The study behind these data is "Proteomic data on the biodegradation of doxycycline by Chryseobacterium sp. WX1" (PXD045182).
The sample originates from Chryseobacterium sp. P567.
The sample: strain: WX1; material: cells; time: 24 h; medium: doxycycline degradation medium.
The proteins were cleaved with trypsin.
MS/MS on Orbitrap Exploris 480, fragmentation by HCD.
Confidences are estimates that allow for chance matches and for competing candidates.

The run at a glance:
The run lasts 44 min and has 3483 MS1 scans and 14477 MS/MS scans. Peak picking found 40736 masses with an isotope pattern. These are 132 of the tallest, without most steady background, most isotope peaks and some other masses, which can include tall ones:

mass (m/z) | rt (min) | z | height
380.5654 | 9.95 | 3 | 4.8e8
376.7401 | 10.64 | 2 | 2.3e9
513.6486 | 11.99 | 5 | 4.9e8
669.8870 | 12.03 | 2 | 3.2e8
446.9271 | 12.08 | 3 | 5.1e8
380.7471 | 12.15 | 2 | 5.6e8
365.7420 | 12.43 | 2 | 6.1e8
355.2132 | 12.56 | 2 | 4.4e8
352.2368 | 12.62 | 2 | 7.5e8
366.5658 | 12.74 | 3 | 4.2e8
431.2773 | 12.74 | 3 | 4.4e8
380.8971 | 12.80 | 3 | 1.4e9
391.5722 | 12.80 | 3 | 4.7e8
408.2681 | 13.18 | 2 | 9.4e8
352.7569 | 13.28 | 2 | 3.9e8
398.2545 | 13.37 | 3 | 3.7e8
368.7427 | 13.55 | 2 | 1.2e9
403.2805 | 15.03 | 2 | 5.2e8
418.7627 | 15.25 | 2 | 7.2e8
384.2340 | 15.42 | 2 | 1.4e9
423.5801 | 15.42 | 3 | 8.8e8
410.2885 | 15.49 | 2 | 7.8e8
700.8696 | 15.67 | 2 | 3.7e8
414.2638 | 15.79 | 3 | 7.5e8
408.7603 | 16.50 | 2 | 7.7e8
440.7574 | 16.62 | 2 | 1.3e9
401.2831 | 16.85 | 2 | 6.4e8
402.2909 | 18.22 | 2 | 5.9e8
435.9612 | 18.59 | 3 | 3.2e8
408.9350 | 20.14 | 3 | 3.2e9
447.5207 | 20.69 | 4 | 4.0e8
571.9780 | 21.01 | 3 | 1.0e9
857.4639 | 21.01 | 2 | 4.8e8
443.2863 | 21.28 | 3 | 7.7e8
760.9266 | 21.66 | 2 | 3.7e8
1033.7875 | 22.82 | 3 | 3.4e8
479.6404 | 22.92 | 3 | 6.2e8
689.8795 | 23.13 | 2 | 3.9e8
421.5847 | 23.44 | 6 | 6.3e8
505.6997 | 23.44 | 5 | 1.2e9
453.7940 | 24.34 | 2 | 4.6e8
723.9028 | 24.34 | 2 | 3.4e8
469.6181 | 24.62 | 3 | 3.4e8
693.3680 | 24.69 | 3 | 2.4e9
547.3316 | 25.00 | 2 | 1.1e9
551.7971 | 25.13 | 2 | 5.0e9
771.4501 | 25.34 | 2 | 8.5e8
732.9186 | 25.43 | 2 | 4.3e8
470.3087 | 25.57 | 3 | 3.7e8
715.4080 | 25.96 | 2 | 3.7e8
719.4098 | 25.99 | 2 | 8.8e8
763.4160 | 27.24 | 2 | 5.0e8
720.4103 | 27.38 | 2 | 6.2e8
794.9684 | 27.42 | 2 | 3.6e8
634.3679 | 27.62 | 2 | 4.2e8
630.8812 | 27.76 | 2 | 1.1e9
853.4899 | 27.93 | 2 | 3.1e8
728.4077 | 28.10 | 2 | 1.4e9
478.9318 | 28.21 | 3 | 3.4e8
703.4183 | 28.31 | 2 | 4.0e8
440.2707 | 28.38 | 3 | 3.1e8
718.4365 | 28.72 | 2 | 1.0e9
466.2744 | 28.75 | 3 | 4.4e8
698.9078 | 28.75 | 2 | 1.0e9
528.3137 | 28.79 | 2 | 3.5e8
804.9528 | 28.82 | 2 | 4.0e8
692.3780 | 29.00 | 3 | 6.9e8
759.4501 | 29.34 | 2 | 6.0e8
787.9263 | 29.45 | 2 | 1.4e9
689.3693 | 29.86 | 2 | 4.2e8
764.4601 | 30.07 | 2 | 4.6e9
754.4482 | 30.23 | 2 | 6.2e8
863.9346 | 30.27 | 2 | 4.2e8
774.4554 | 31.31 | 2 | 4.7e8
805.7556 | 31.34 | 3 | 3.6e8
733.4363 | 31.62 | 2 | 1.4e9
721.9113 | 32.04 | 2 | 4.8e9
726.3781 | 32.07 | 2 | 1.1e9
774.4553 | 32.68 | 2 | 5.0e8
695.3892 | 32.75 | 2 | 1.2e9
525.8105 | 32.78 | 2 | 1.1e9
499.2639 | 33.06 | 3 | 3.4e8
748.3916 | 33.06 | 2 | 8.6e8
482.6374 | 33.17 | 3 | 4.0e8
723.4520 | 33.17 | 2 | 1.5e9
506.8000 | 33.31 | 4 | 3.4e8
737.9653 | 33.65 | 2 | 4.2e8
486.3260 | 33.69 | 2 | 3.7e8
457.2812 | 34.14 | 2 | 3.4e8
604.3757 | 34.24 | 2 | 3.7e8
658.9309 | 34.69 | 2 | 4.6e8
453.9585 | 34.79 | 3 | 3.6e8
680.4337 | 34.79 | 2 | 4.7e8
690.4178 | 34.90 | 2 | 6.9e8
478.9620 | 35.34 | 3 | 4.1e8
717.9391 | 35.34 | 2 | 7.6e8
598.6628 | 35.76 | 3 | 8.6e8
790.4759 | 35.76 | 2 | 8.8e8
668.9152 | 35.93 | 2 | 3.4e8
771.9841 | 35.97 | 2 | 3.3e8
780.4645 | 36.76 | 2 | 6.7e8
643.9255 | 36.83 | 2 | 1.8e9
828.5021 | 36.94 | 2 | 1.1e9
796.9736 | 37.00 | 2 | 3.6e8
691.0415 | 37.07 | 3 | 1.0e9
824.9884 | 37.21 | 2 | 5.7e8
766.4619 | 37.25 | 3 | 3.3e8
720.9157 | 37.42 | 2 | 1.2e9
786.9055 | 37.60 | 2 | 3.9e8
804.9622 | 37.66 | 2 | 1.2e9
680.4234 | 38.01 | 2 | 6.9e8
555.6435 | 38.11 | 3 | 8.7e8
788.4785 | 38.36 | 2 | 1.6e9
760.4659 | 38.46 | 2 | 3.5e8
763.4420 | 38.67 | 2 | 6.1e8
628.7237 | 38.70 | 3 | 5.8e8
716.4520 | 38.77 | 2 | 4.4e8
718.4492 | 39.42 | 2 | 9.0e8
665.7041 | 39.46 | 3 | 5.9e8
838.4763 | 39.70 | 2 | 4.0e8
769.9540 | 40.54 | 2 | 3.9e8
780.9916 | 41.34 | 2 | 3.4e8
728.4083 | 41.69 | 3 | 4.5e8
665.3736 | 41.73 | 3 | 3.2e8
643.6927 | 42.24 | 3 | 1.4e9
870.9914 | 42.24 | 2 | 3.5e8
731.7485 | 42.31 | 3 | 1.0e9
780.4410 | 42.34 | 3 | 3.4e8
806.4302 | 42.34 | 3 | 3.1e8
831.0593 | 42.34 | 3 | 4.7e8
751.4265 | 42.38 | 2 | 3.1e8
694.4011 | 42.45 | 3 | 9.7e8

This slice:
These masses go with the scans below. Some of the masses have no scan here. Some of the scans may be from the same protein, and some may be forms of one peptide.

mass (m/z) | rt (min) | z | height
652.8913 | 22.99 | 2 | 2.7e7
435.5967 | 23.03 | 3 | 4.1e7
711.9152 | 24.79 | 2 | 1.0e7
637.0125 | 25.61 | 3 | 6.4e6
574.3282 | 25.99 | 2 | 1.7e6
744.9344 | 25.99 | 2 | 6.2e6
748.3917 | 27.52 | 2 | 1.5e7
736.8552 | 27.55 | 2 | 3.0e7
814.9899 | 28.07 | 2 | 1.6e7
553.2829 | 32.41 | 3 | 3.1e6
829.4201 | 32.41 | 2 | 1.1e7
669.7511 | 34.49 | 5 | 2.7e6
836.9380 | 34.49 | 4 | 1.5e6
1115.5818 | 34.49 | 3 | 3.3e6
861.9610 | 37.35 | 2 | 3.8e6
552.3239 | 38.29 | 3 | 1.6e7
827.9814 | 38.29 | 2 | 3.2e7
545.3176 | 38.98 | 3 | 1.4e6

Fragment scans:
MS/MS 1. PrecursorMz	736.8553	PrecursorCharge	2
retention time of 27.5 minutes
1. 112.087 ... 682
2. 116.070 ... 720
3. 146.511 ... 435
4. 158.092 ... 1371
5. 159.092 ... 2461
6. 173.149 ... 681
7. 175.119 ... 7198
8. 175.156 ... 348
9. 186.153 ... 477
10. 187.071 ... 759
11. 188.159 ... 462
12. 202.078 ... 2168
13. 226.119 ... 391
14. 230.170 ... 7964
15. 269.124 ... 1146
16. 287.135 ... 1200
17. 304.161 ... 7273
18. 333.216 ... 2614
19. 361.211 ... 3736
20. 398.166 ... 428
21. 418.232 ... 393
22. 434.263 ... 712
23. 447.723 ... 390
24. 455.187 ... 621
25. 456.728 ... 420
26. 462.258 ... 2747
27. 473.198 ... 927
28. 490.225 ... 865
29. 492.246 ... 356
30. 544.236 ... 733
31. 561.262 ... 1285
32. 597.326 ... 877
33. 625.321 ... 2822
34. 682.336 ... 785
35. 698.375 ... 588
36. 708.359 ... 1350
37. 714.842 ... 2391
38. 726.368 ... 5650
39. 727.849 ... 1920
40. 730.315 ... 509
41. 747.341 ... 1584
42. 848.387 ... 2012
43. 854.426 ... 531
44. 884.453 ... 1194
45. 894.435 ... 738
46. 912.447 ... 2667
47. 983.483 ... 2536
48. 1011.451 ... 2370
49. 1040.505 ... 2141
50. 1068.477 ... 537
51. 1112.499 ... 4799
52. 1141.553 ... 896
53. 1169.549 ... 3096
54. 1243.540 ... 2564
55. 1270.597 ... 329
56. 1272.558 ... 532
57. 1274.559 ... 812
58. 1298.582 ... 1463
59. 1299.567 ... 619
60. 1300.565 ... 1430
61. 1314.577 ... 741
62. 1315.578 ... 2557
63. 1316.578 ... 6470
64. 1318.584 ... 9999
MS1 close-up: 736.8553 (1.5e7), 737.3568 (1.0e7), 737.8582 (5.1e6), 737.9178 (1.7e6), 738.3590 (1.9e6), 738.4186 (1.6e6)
Sequence: (tmt)-MTYTWAGEER [secure]
From: N-acetyltransferase (EG352_20015, A0AAD0Z0P3, Chryseobacterium indologenes)
Assigned peaks:
ion	m/z
imm R-NH3	112.087
y1-NH3	158.092
imm W	159.092
y1	175.119
int. GE	187.071
intact tag	230.170
y2-NH3	287.135
y2	304.161
a1	333.216
b1	361.211
a2	434.263
b2	462.258
y4-NH3	473.198
y4	490.225
y5-NH3	544.236
y5	561.262
a3	597.326
b3	625.321
a4	698.375
b4-H2O	708.359
b4	726.368
precursor-H2O++	727.849
y6-NH3	730.315
y6	747.341
y7	848.387
a5	884.453
b5-H2O	894.435
b5	912.447
b6	983.483
y8	1011.451
b7	1040.505
y9	1112.499
a8	1141.553
b8	1169.549
a9	1270.597
b9	1298.582

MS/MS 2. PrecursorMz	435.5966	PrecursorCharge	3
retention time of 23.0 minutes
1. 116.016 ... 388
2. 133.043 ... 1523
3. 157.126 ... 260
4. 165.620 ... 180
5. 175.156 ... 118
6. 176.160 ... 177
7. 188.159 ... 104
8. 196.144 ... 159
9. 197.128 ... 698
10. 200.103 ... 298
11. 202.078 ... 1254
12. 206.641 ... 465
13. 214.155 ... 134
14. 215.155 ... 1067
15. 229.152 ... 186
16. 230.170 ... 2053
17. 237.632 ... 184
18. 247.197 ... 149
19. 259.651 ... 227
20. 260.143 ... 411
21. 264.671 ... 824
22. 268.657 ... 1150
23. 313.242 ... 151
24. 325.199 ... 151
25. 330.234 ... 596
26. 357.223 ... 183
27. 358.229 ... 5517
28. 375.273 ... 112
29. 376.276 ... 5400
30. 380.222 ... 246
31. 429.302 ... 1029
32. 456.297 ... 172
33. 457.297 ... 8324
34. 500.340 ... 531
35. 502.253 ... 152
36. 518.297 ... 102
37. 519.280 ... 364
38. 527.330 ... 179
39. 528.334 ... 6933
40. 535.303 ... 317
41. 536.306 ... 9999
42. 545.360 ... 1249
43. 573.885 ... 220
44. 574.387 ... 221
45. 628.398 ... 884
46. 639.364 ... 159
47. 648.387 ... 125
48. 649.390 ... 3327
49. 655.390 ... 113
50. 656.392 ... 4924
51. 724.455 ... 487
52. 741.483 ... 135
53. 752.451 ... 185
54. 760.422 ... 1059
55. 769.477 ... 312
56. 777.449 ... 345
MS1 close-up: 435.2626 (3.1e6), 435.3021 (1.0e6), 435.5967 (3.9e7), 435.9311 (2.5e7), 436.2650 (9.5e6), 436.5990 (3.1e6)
Sequence: (tmt)-QVAQLC(cam)K(tmt) [secure]
From: cysteine desulfurase (EU348_16790, A0A411DQU7, Chryseobacterium indologenes)
Assigned peaks:
ion	m/z
imm C(cam)	133.043
int. AQ	200.103
intact tag	230.170
y2-NH3++	260.143
y2++	268.657
y3++	325.199
a1	330.234
b1	358.229
y1	376.276
a2	429.302
b2	457.297
a3	500.340
y2-H2O	518.297
y2-NH3	519.280
b3	528.334
y2	536.306
a4	628.398
b4-NH3	639.364
y3	649.390
b4	656.392
a5	741.483
b5-NH3	752.451
y4-NH3	760.422
b5	769.477
y4	777.449

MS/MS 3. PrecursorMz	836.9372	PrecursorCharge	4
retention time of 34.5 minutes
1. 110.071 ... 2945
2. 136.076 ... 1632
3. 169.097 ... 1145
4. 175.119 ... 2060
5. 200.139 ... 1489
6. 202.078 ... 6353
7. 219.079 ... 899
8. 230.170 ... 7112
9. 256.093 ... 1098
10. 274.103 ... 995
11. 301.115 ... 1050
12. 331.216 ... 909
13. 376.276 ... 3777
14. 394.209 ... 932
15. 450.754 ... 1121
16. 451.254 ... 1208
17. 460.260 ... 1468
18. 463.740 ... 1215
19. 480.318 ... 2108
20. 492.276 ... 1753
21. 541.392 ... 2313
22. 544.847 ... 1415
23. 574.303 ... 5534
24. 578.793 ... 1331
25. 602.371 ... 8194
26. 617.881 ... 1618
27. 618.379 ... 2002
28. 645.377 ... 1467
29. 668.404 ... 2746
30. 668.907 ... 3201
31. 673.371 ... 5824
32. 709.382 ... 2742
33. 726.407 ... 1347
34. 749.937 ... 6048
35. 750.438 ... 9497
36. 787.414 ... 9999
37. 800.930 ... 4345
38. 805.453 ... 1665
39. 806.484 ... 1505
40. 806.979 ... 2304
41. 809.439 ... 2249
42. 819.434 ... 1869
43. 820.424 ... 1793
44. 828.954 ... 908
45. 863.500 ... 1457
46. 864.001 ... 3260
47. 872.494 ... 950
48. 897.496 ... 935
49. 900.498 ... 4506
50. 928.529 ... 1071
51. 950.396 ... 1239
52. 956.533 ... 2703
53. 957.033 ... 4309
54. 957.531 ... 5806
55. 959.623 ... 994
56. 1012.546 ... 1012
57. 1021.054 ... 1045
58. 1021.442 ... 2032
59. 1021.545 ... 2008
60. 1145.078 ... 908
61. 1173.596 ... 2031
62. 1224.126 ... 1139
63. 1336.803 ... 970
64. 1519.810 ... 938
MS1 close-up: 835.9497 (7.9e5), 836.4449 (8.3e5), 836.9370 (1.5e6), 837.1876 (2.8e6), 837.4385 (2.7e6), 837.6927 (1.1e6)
Sequence: (tmt)-TENVNIGTDMEGENIYTFQK(tmt)PEK(tmt) [secure]
From: RNA methyltransferase (EU348_22010, A0A411DTJ9, Chryseobacterium indologenes)
Assigned peaks:
ion	m/z
imm Y	136.076
intact tag	230.170
int. GTD-H2O	256.093
int. GTD	274.103
int. GEN	301.115
b1	331.216
y1	376.276
b2	460.260
y4++	480.318
b3	574.303
y3	602.371
y6++	617.881
y6++ isotope	618.379
a4	645.377
y7++	668.404
y7++ isotope	668.907
b4	673.371
y8++	749.937
y8++ isotope	750.438
b5	787.414
y9++	806.484
y9++ isotope	806.979
y10++	863.500
b6	900.498
y12++	956.533
y12++ isotope	957.033
y12++ 2nd isotope	957.531
y4	959.623
y13-NH3++	1012.546
y13++	1021.054
b9	1173.596

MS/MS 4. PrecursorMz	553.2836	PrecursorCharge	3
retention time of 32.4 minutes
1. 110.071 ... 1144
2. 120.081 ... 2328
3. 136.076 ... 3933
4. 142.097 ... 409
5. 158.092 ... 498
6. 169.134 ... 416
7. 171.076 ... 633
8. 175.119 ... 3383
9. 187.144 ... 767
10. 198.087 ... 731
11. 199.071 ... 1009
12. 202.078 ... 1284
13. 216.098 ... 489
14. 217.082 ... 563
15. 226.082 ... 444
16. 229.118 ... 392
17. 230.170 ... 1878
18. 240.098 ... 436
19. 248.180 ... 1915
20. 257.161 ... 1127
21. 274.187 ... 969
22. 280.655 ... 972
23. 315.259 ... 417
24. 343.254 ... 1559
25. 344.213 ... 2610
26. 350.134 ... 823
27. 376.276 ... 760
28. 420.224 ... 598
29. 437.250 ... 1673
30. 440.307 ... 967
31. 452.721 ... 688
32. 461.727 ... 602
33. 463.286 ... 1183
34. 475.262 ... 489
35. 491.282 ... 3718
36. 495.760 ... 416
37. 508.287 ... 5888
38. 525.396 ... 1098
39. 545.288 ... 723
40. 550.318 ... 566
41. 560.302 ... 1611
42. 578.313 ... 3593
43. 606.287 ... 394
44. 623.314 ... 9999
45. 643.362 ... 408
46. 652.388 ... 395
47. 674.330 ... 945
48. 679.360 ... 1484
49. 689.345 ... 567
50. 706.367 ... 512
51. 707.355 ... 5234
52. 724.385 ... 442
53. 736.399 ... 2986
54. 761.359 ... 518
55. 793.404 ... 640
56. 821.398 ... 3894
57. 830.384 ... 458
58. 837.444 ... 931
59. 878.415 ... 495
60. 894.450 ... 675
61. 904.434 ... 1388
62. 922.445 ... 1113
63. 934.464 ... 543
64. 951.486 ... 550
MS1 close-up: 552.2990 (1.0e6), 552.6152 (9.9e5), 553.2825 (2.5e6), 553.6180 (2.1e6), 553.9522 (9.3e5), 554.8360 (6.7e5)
Sequence: (tmt)-NFSENTLDAYVR [secure]
From: Tyrosine recombinase XerC (xerD, A0A411DP27, Chryseobacterium indologenes)
Assigned peaks:
ion	m/z
imm F	120.081
imm Y	136.076
y1-NH3	158.092
y1	175.119
int. NT-H2O	198.087
int. SE-H2O	199.071
int. NT	216.098
int. SE	217.082
int. LD	229.118
intact tag	230.170
y2-NH3	257.161
y2	274.187
b1	344.213
int. DAY	350.134
y3-NH3	420.224
y3	437.250
a2	463.286
b2	491.282
y4	508.287
a3	550.318
b3-H2O	560.302
b3	578.313
y5-NH3	606.287
y5	623.314
a4	679.360
b4-H2O	689.345
b4	707.355
y6	736.399
a5	793.404
b5	821.398
y7	837.444
a6	894.450
b6-H2O	904.434
b6	922.445
y8-NH3	934.464
y8	951.486

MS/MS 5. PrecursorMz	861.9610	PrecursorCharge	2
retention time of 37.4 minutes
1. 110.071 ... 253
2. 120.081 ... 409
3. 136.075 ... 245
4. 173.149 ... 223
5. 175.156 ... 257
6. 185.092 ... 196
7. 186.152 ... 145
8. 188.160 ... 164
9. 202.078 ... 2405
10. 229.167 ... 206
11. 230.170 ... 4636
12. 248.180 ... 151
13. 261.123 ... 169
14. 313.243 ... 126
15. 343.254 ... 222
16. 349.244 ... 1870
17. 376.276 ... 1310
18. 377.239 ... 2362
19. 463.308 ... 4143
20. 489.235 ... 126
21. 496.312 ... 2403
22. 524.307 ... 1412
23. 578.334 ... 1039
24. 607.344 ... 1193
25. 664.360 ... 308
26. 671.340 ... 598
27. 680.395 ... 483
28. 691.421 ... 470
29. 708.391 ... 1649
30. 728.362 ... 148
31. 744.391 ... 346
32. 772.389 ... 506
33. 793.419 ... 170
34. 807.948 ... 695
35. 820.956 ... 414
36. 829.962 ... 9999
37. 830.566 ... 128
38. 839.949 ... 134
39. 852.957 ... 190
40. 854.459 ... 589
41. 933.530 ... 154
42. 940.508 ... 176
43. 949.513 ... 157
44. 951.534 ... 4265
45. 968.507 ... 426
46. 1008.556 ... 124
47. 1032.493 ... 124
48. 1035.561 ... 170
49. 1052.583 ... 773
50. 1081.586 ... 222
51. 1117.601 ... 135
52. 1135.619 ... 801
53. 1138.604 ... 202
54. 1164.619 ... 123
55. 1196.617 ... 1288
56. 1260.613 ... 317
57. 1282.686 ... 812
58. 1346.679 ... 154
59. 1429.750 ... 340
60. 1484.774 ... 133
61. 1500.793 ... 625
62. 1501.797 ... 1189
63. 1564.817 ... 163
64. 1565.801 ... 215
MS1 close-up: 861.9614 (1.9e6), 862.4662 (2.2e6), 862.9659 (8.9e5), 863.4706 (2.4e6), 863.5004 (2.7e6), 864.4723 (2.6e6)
Sequence: (tmt)-FFM(ox)TPYIDSK(tmt) [secure]
From: ATP synthase subunit delta (atpH, A0AAJ1R441, Chryseobacterium gambrini)
Assigned peaks:
ion	m/z
imm F	120.081
imm Y	136.075
intact tag	230.170
int. PY	261.123
a1	349.244
y1	376.276
b1	377.239
y2	463.308
int. PYID	489.235
a2	496.312
b2	524.307
y3	578.334
b3-CH4SO	607.344
b3	671.340
y4	691.421
b4-CH4SO	708.391
a4	744.391
b4	772.389
precursor-CH4SO++	829.962
precursor-H2O++	852.957
y6-H2O	933.530
y6	951.534
b6-CH4SO	968.507
y7-NH3	1035.561
y7	1052.583
b7-CH4SO	1081.586
y8-CH4SO	1135.619
b8-CH4SO	1196.617
b8	1260.613
y9-CH4SO	1282.686
y9	1346.679

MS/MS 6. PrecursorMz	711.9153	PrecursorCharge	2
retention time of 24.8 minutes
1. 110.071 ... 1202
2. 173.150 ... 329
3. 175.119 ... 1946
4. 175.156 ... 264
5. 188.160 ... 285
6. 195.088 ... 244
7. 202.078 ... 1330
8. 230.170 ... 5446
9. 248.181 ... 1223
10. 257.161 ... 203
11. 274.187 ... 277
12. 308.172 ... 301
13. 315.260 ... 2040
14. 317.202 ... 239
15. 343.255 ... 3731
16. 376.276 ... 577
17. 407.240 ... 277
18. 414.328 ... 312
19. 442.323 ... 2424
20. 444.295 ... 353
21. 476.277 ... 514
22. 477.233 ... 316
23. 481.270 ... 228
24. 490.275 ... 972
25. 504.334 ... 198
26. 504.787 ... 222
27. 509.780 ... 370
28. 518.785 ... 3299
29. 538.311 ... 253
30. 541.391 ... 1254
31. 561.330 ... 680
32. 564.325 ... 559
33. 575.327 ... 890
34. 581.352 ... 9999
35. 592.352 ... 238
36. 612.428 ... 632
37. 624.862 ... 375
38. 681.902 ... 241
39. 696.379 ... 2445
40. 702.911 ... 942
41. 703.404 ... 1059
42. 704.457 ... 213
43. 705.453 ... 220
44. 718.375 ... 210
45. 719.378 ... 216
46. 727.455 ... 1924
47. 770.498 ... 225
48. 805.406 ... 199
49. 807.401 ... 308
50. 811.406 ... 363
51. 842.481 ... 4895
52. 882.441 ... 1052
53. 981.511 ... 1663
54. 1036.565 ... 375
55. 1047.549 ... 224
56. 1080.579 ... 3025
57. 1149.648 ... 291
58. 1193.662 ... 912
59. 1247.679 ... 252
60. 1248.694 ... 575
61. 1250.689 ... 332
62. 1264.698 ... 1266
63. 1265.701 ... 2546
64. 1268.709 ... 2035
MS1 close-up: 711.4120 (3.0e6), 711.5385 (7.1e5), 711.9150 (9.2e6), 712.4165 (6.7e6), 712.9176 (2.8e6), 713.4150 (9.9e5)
Sequence: (tmt)-IVVADDHGIVR [secure]
From: LuxR family transcriptional regulator (AOB46_01775, A0A0N0IY32, Chryseobacterium indologenes)
Assigned peaks:
ion	m/z
imm H	110.071
y1	175.119
int. HG	195.088
intact tag	230.170
y2-NH3	257.161
y2	274.187
int. HGI	308.172
a1	315.260
b1	343.255
int. HGIV	407.240
a2	414.328
b2	442.323
y4	444.295
b7-H2O++	481.270
b7++	490.275
b8-H2O++	509.780
b8++	518.785
b3	541.391
y5-NH3	564.325
b9++	575.327
y5	581.352
b4	612.428
b10++	624.862
y6	696.379
precursor-H2O++	702.911
precursor-NH3++	703.404
b5	727.455
y7	811.406
b6	842.481
y8	882.441
y9	981.511
b8	1036.565
y10	1080.579
b9	1149.648

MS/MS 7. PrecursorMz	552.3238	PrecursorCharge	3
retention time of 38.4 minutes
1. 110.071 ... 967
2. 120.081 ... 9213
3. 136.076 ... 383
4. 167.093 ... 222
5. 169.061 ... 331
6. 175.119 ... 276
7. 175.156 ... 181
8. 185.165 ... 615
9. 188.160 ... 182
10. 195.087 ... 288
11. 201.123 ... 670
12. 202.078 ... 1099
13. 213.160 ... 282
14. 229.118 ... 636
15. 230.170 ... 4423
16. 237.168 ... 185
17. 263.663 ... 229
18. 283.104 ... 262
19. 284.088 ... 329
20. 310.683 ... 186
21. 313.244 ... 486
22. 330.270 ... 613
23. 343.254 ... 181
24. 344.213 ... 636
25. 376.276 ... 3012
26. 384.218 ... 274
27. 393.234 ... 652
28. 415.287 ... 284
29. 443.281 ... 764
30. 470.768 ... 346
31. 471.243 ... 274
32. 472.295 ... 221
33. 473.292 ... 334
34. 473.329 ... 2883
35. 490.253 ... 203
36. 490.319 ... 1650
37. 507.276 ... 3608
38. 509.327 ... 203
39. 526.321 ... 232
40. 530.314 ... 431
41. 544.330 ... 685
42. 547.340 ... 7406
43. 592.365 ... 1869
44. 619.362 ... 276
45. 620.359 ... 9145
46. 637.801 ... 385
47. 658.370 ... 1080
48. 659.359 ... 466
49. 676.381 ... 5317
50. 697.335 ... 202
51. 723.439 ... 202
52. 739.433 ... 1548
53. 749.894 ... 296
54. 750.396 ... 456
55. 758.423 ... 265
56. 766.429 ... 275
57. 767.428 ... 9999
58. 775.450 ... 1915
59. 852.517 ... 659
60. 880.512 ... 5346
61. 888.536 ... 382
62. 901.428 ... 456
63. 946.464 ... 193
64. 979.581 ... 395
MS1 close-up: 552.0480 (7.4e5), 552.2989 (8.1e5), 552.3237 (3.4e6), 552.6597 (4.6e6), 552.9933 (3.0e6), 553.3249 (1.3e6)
Sequence: (tmt)-YNLFLVEGNK(tmt) [secure]
From: RNA methyltransferase (EU348_22010, A0A411DTJ9, Chryseobacterium indologenes)
Assigned peaks:
ion	m/z
imm F	120.081
imm Y	136.076
int. LV-CO	185.165
int. VE-CO	201.123
int. LV	213.160
int. VE	229.118
intact tag	230.170
y1	376.276
b1	393.234
y2-NH3	473.292
b2-NH3	490.253
y2	490.319
b2	507.276
y3-NH3	530.314
y3	547.340
a3	592.365
b3	620.359
y4-H2O	658.370
y4-NH3	659.359
y4	676.381
a4	739.433
b4-NH3	750.396
y5-NH3	758.423
b4	767.428
y5	775.450
a5	852.517
b5	880.512
y6	888.536
b6	979.581

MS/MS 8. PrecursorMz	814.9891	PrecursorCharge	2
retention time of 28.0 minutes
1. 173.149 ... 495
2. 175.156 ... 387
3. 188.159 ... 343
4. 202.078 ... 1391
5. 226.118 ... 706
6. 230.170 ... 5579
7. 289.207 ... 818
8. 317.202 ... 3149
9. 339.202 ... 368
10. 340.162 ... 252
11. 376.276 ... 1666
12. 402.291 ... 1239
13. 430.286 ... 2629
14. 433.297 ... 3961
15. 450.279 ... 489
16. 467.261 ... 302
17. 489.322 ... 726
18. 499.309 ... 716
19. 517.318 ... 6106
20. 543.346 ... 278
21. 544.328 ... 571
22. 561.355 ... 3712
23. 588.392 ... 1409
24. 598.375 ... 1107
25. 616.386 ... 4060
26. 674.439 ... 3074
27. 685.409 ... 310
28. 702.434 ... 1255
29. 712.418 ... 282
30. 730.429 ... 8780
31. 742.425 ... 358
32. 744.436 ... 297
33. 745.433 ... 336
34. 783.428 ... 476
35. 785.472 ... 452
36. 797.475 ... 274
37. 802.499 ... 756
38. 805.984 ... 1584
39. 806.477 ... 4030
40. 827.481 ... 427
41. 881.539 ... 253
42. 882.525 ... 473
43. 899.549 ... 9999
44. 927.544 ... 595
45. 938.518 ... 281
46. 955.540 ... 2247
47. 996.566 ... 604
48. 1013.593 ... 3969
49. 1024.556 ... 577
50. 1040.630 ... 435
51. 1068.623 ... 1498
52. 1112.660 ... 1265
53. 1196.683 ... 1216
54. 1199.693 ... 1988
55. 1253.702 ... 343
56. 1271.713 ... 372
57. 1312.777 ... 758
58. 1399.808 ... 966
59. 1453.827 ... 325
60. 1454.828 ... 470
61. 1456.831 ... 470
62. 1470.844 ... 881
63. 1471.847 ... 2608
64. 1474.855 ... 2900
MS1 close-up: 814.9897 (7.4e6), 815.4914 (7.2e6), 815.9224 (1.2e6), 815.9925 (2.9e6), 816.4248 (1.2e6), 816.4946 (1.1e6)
Sequence: (tmt)-SLSVNPQLQGK(tmt) [secure]
From: GNAT family N-acetyltransferase (QX233_14970, A0AAJ1VNE4, Chryseobacterium gambrini)
Assigned peaks:
ion	m/z
int. PQ	226.118
intact tag	230.170
a1	289.207
b1	317.202
int. PQL	339.202
int. NPQ	340.162
y1	376.276
a2	402.291
b2	430.286
y2	433.297
y6++	450.279
int. PQLQ	467.261
a3	489.322
b3-H2O	499.309
b3	517.318
y3-H2O	543.346
y3-NH3	544.328
y3	561.355
a4	588.392
b4-H2O	598.375
b4	616.386
y4	674.439
a5	702.434
b5-H2O	712.418
b5	730.429
y5-NH3	785.472
y5	802.499
precursor-H2O++	805.984
precursor-NH3++	806.477
b6	827.481
y6-NH3	882.525
y6	899.549
a7	927.544
b7-NH3	938.518
b7	955.540
y7-NH3	996.566
y7	1013.593
a8	1040.630
b8	1068.623
y8	1112.660
b9	1196.683
y9	1199.693
b10	1253.702
y10	1312.777

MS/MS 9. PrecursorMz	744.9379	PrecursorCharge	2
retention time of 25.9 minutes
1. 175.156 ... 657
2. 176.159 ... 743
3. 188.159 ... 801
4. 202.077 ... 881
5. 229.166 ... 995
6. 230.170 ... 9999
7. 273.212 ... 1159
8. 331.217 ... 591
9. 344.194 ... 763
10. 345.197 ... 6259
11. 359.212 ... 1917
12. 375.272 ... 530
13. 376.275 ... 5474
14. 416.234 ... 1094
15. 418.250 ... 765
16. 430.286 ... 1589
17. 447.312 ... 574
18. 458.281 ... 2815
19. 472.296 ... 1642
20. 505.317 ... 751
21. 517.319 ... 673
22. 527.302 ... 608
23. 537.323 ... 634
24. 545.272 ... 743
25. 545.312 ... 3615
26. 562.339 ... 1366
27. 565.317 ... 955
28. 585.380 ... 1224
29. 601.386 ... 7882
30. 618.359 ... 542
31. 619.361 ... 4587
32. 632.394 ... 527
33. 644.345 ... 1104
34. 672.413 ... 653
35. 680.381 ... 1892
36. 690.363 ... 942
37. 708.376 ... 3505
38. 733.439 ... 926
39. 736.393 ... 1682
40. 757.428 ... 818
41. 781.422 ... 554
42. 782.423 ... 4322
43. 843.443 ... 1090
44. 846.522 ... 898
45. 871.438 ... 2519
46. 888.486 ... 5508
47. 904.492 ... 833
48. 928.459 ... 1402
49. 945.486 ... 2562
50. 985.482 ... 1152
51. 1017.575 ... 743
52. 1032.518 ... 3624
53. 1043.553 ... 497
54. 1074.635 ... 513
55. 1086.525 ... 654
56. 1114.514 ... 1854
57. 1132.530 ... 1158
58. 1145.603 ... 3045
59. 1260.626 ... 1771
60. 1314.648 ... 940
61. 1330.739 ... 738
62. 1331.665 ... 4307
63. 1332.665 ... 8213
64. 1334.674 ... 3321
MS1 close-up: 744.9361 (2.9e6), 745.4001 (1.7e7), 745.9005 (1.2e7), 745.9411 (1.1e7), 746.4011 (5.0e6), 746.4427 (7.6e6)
Sequence: (tmt)-EILSTDPQK(tmt) [secure]
From: RNA methyltransferase (EU348_22010, A0A411DTJ9, Chryseobacterium indologenes)
Assigned peaks:
ion	m/z
intact tag	230.170
a1	331.217
b1	359.212
y1	376.275
b2	472.296
b3	585.380
y3	601.386
b4	672.413
b6	888.486
y6	904.492
y7	1017.575

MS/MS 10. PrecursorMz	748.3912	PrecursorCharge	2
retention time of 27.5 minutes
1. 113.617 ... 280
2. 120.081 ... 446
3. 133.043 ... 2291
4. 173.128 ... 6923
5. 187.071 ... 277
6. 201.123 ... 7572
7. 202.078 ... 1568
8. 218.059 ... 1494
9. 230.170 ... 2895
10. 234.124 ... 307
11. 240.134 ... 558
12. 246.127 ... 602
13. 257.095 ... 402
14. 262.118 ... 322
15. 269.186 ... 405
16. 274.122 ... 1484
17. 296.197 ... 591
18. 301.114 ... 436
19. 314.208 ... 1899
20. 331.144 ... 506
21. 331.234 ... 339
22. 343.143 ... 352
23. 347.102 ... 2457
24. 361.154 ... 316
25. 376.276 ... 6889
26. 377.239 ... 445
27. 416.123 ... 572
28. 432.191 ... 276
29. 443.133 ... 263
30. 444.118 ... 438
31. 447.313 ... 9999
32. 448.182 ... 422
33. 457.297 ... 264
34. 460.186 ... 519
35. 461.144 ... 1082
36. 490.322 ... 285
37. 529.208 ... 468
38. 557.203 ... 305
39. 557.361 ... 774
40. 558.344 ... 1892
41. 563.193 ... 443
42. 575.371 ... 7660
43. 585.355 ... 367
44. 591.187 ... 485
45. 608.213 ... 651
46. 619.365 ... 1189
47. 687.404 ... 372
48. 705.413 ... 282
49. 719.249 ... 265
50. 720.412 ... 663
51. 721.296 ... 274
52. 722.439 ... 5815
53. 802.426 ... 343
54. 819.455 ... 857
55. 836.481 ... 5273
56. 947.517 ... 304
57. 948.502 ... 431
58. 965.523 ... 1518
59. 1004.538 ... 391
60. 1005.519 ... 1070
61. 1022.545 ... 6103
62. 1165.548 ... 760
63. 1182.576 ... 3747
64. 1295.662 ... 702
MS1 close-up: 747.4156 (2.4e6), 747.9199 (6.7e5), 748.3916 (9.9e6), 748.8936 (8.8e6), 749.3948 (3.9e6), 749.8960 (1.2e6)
Sequence: SLLC(cam)GENFQAK(tmt) [secure]
From: Crp/Fnr family transcriptional regulator (AOB46_09565, A0A0N0IWI5, Chryseobacterium indologenes)
Assigned peaks:
ion	m/z
imm F	120.081
imm C(cam)	133.043
a2	173.128
int. GE	187.071
b2	201.123
int. C(cam)G	218.059
intact tag	230.170
int. NF-CO	234.124
int. LC(cam)-CO	246.127
int. NF	262.118
int. LC(cam)	274.122
b3-H2O	296.197
int. GEN	301.114
b3	314.208
int. LC(cam)G	331.144
int. C(cam)GE	347.102
y1	376.276
y2	447.313
int. GENF	448.182
int. LC(cam)GE	460.186
int. C(cam)GEN	461.144
y3-H2O	557.361
y3-NH3	558.344
y3	575.371
y4-NH3	705.413
y4	722.439
y5-NH3	819.455
y5	836.481
y6-H2O	947.517
y6-NH3	948.502
y6	965.523
y7-H2O	1004.538
y7-NH3	1005.519
y7	1022.545
y8-NH3	1165.548
y8	1182.576
y9	1295.662

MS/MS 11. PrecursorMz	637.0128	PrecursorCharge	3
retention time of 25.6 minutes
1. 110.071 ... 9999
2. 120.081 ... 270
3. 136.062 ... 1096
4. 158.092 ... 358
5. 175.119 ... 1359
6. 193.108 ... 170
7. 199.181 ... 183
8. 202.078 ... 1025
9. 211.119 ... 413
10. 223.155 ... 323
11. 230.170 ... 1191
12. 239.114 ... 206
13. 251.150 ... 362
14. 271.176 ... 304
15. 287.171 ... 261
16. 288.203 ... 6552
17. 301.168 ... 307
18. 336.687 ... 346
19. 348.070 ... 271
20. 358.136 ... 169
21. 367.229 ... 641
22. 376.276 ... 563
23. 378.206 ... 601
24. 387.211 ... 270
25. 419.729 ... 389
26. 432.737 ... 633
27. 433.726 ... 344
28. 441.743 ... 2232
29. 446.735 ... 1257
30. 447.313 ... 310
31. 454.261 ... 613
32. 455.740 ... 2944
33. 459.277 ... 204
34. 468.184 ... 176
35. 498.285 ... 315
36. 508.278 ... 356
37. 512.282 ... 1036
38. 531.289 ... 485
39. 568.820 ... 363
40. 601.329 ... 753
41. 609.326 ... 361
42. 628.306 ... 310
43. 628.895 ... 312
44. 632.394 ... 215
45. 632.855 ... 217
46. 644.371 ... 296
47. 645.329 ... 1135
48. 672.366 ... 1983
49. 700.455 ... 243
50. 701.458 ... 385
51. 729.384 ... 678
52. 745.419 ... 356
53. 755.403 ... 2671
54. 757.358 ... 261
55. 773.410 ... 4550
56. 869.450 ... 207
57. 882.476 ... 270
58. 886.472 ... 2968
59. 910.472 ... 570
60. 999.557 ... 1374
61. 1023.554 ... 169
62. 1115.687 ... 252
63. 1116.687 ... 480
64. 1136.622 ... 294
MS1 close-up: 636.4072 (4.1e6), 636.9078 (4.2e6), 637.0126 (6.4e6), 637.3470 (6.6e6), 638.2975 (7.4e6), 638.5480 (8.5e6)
Sequence: (tmt)-HSFATHLLQNGADLR [secure]
From: Tyrosine recombinase XerC (xerD, A0A411DP27, Chryseobacterium indologenes)
Assigned peaks:
ion	m/z
imm H	110.071
imm F	120.081
y1-NH3	158.092
y1	175.119
int. TH-CO	211.119
int. HL-CO	223.155
intact tag	230.170
int. TH	239.114
int. HL	251.150
y2-NH3	271.176
y2	288.203
b3++	301.168
b4++	336.687
int. NGAD	358.136
b1	367.229
b5-H2O++	378.206
b5++	387.211
b6-H2O++	446.735
b2	454.261
b6++	455.740
b7++	512.282
y5	531.289
b8++	568.820
b3	601.329
y6-NH3	628.306
b9++	632.855
a4	644.371
y6	645.329
b4	672.366
a5	745.419
b5-H2O	755.403
b5	773.410
y8-NH3	869.450
a6	882.476
y8	886.472
b6	910.472
y9	999.557
b7	1023.554

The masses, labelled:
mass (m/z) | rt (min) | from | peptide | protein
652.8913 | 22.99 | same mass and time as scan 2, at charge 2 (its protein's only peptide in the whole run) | (tmt)-QVAQLC(cam)K(tmt) | cysteine desulfurase (A0A411DQU7) (rests on one peptide)
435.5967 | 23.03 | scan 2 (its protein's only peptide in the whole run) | (tmt)-QVAQLC(cam)K(tmt) | cysteine desulfurase (A0A411DQU7) (rests on one peptide)
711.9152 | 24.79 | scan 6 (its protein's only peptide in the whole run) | (tmt)-IVVADDHGIVR | LuxR family transcriptional regulator (A0A0N0IY32) (rests on one peptide)
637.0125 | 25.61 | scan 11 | (tmt)-HSFATHLLQNGADLR | xerD
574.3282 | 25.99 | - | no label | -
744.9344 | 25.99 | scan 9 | (tmt)-EILSTDPQK(tmt) | RNA methyltransferase (A0A411DTJ9)
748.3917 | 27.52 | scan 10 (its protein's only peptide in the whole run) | SLLC(cam)GENFQAK(tmt) | Crp/Fnr family transcriptional regulator (A0A0N0IWI5) (rests on one peptide)
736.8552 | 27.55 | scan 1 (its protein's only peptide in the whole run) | (tmt)-MTYTWAGEER | N-acetyltransferase (A0AAD0Z0P3) (rests on one peptide)
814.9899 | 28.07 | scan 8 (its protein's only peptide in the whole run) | (tmt)-SLSVNPQLQGK(tmt) | GNAT family N-acetyltransferase (A0AAJ1VNE4) (rests on one peptide)
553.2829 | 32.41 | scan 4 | (tmt)-NFSENTLDAYVR | xerD
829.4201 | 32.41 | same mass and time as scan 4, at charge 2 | (tmt)-NFSENTLDAYVR | xerD
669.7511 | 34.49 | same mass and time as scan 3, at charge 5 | (tmt)-TENVNIGTDMEGENIYTFQK(tmt)PEK(tmt) | RNA methyltransferase (A0A411DTJ9)
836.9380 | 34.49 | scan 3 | (tmt)-TENVNIGTDMEGENIYTFQK(tmt)PEK(tmt) | RNA methyltransferase (A0A411DTJ9)
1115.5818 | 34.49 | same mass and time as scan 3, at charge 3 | (tmt)-TENVNIGTDMEGENIYTFQK(tmt)PEK(tmt) | RNA methyltransferase (A0A411DTJ9)
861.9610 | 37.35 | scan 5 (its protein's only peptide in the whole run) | (tmt)-FFM(ox)TPYIDSK(tmt) | atpH (rests on one peptide)
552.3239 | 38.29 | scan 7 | (tmt)-YNLFLVEGNK(tmt) | RNA methyltransferase (A0A411DTJ9)
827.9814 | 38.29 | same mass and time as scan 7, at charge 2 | (tmt)-YNLFLVEGNK(tmt) | RNA methyltransferase (A0A411DTJ9)
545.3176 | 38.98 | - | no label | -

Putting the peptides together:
- Scans 3, 7 and 9: 3 peptides of RNA methyltransferase (EU348_22010, A0A411DTJ9, Chryseobacterium indologenes). These scans cover residues 22-31, 45-53 and 165-187 of its 241 residues.
- Scans 4 and 11: 2 peptides of Tyrosine recombinase XerC (xerD, A0A411DP27, Chryseobacterium indologenes). These scans cover residues 19-30 and 249-263 of its 304 residues.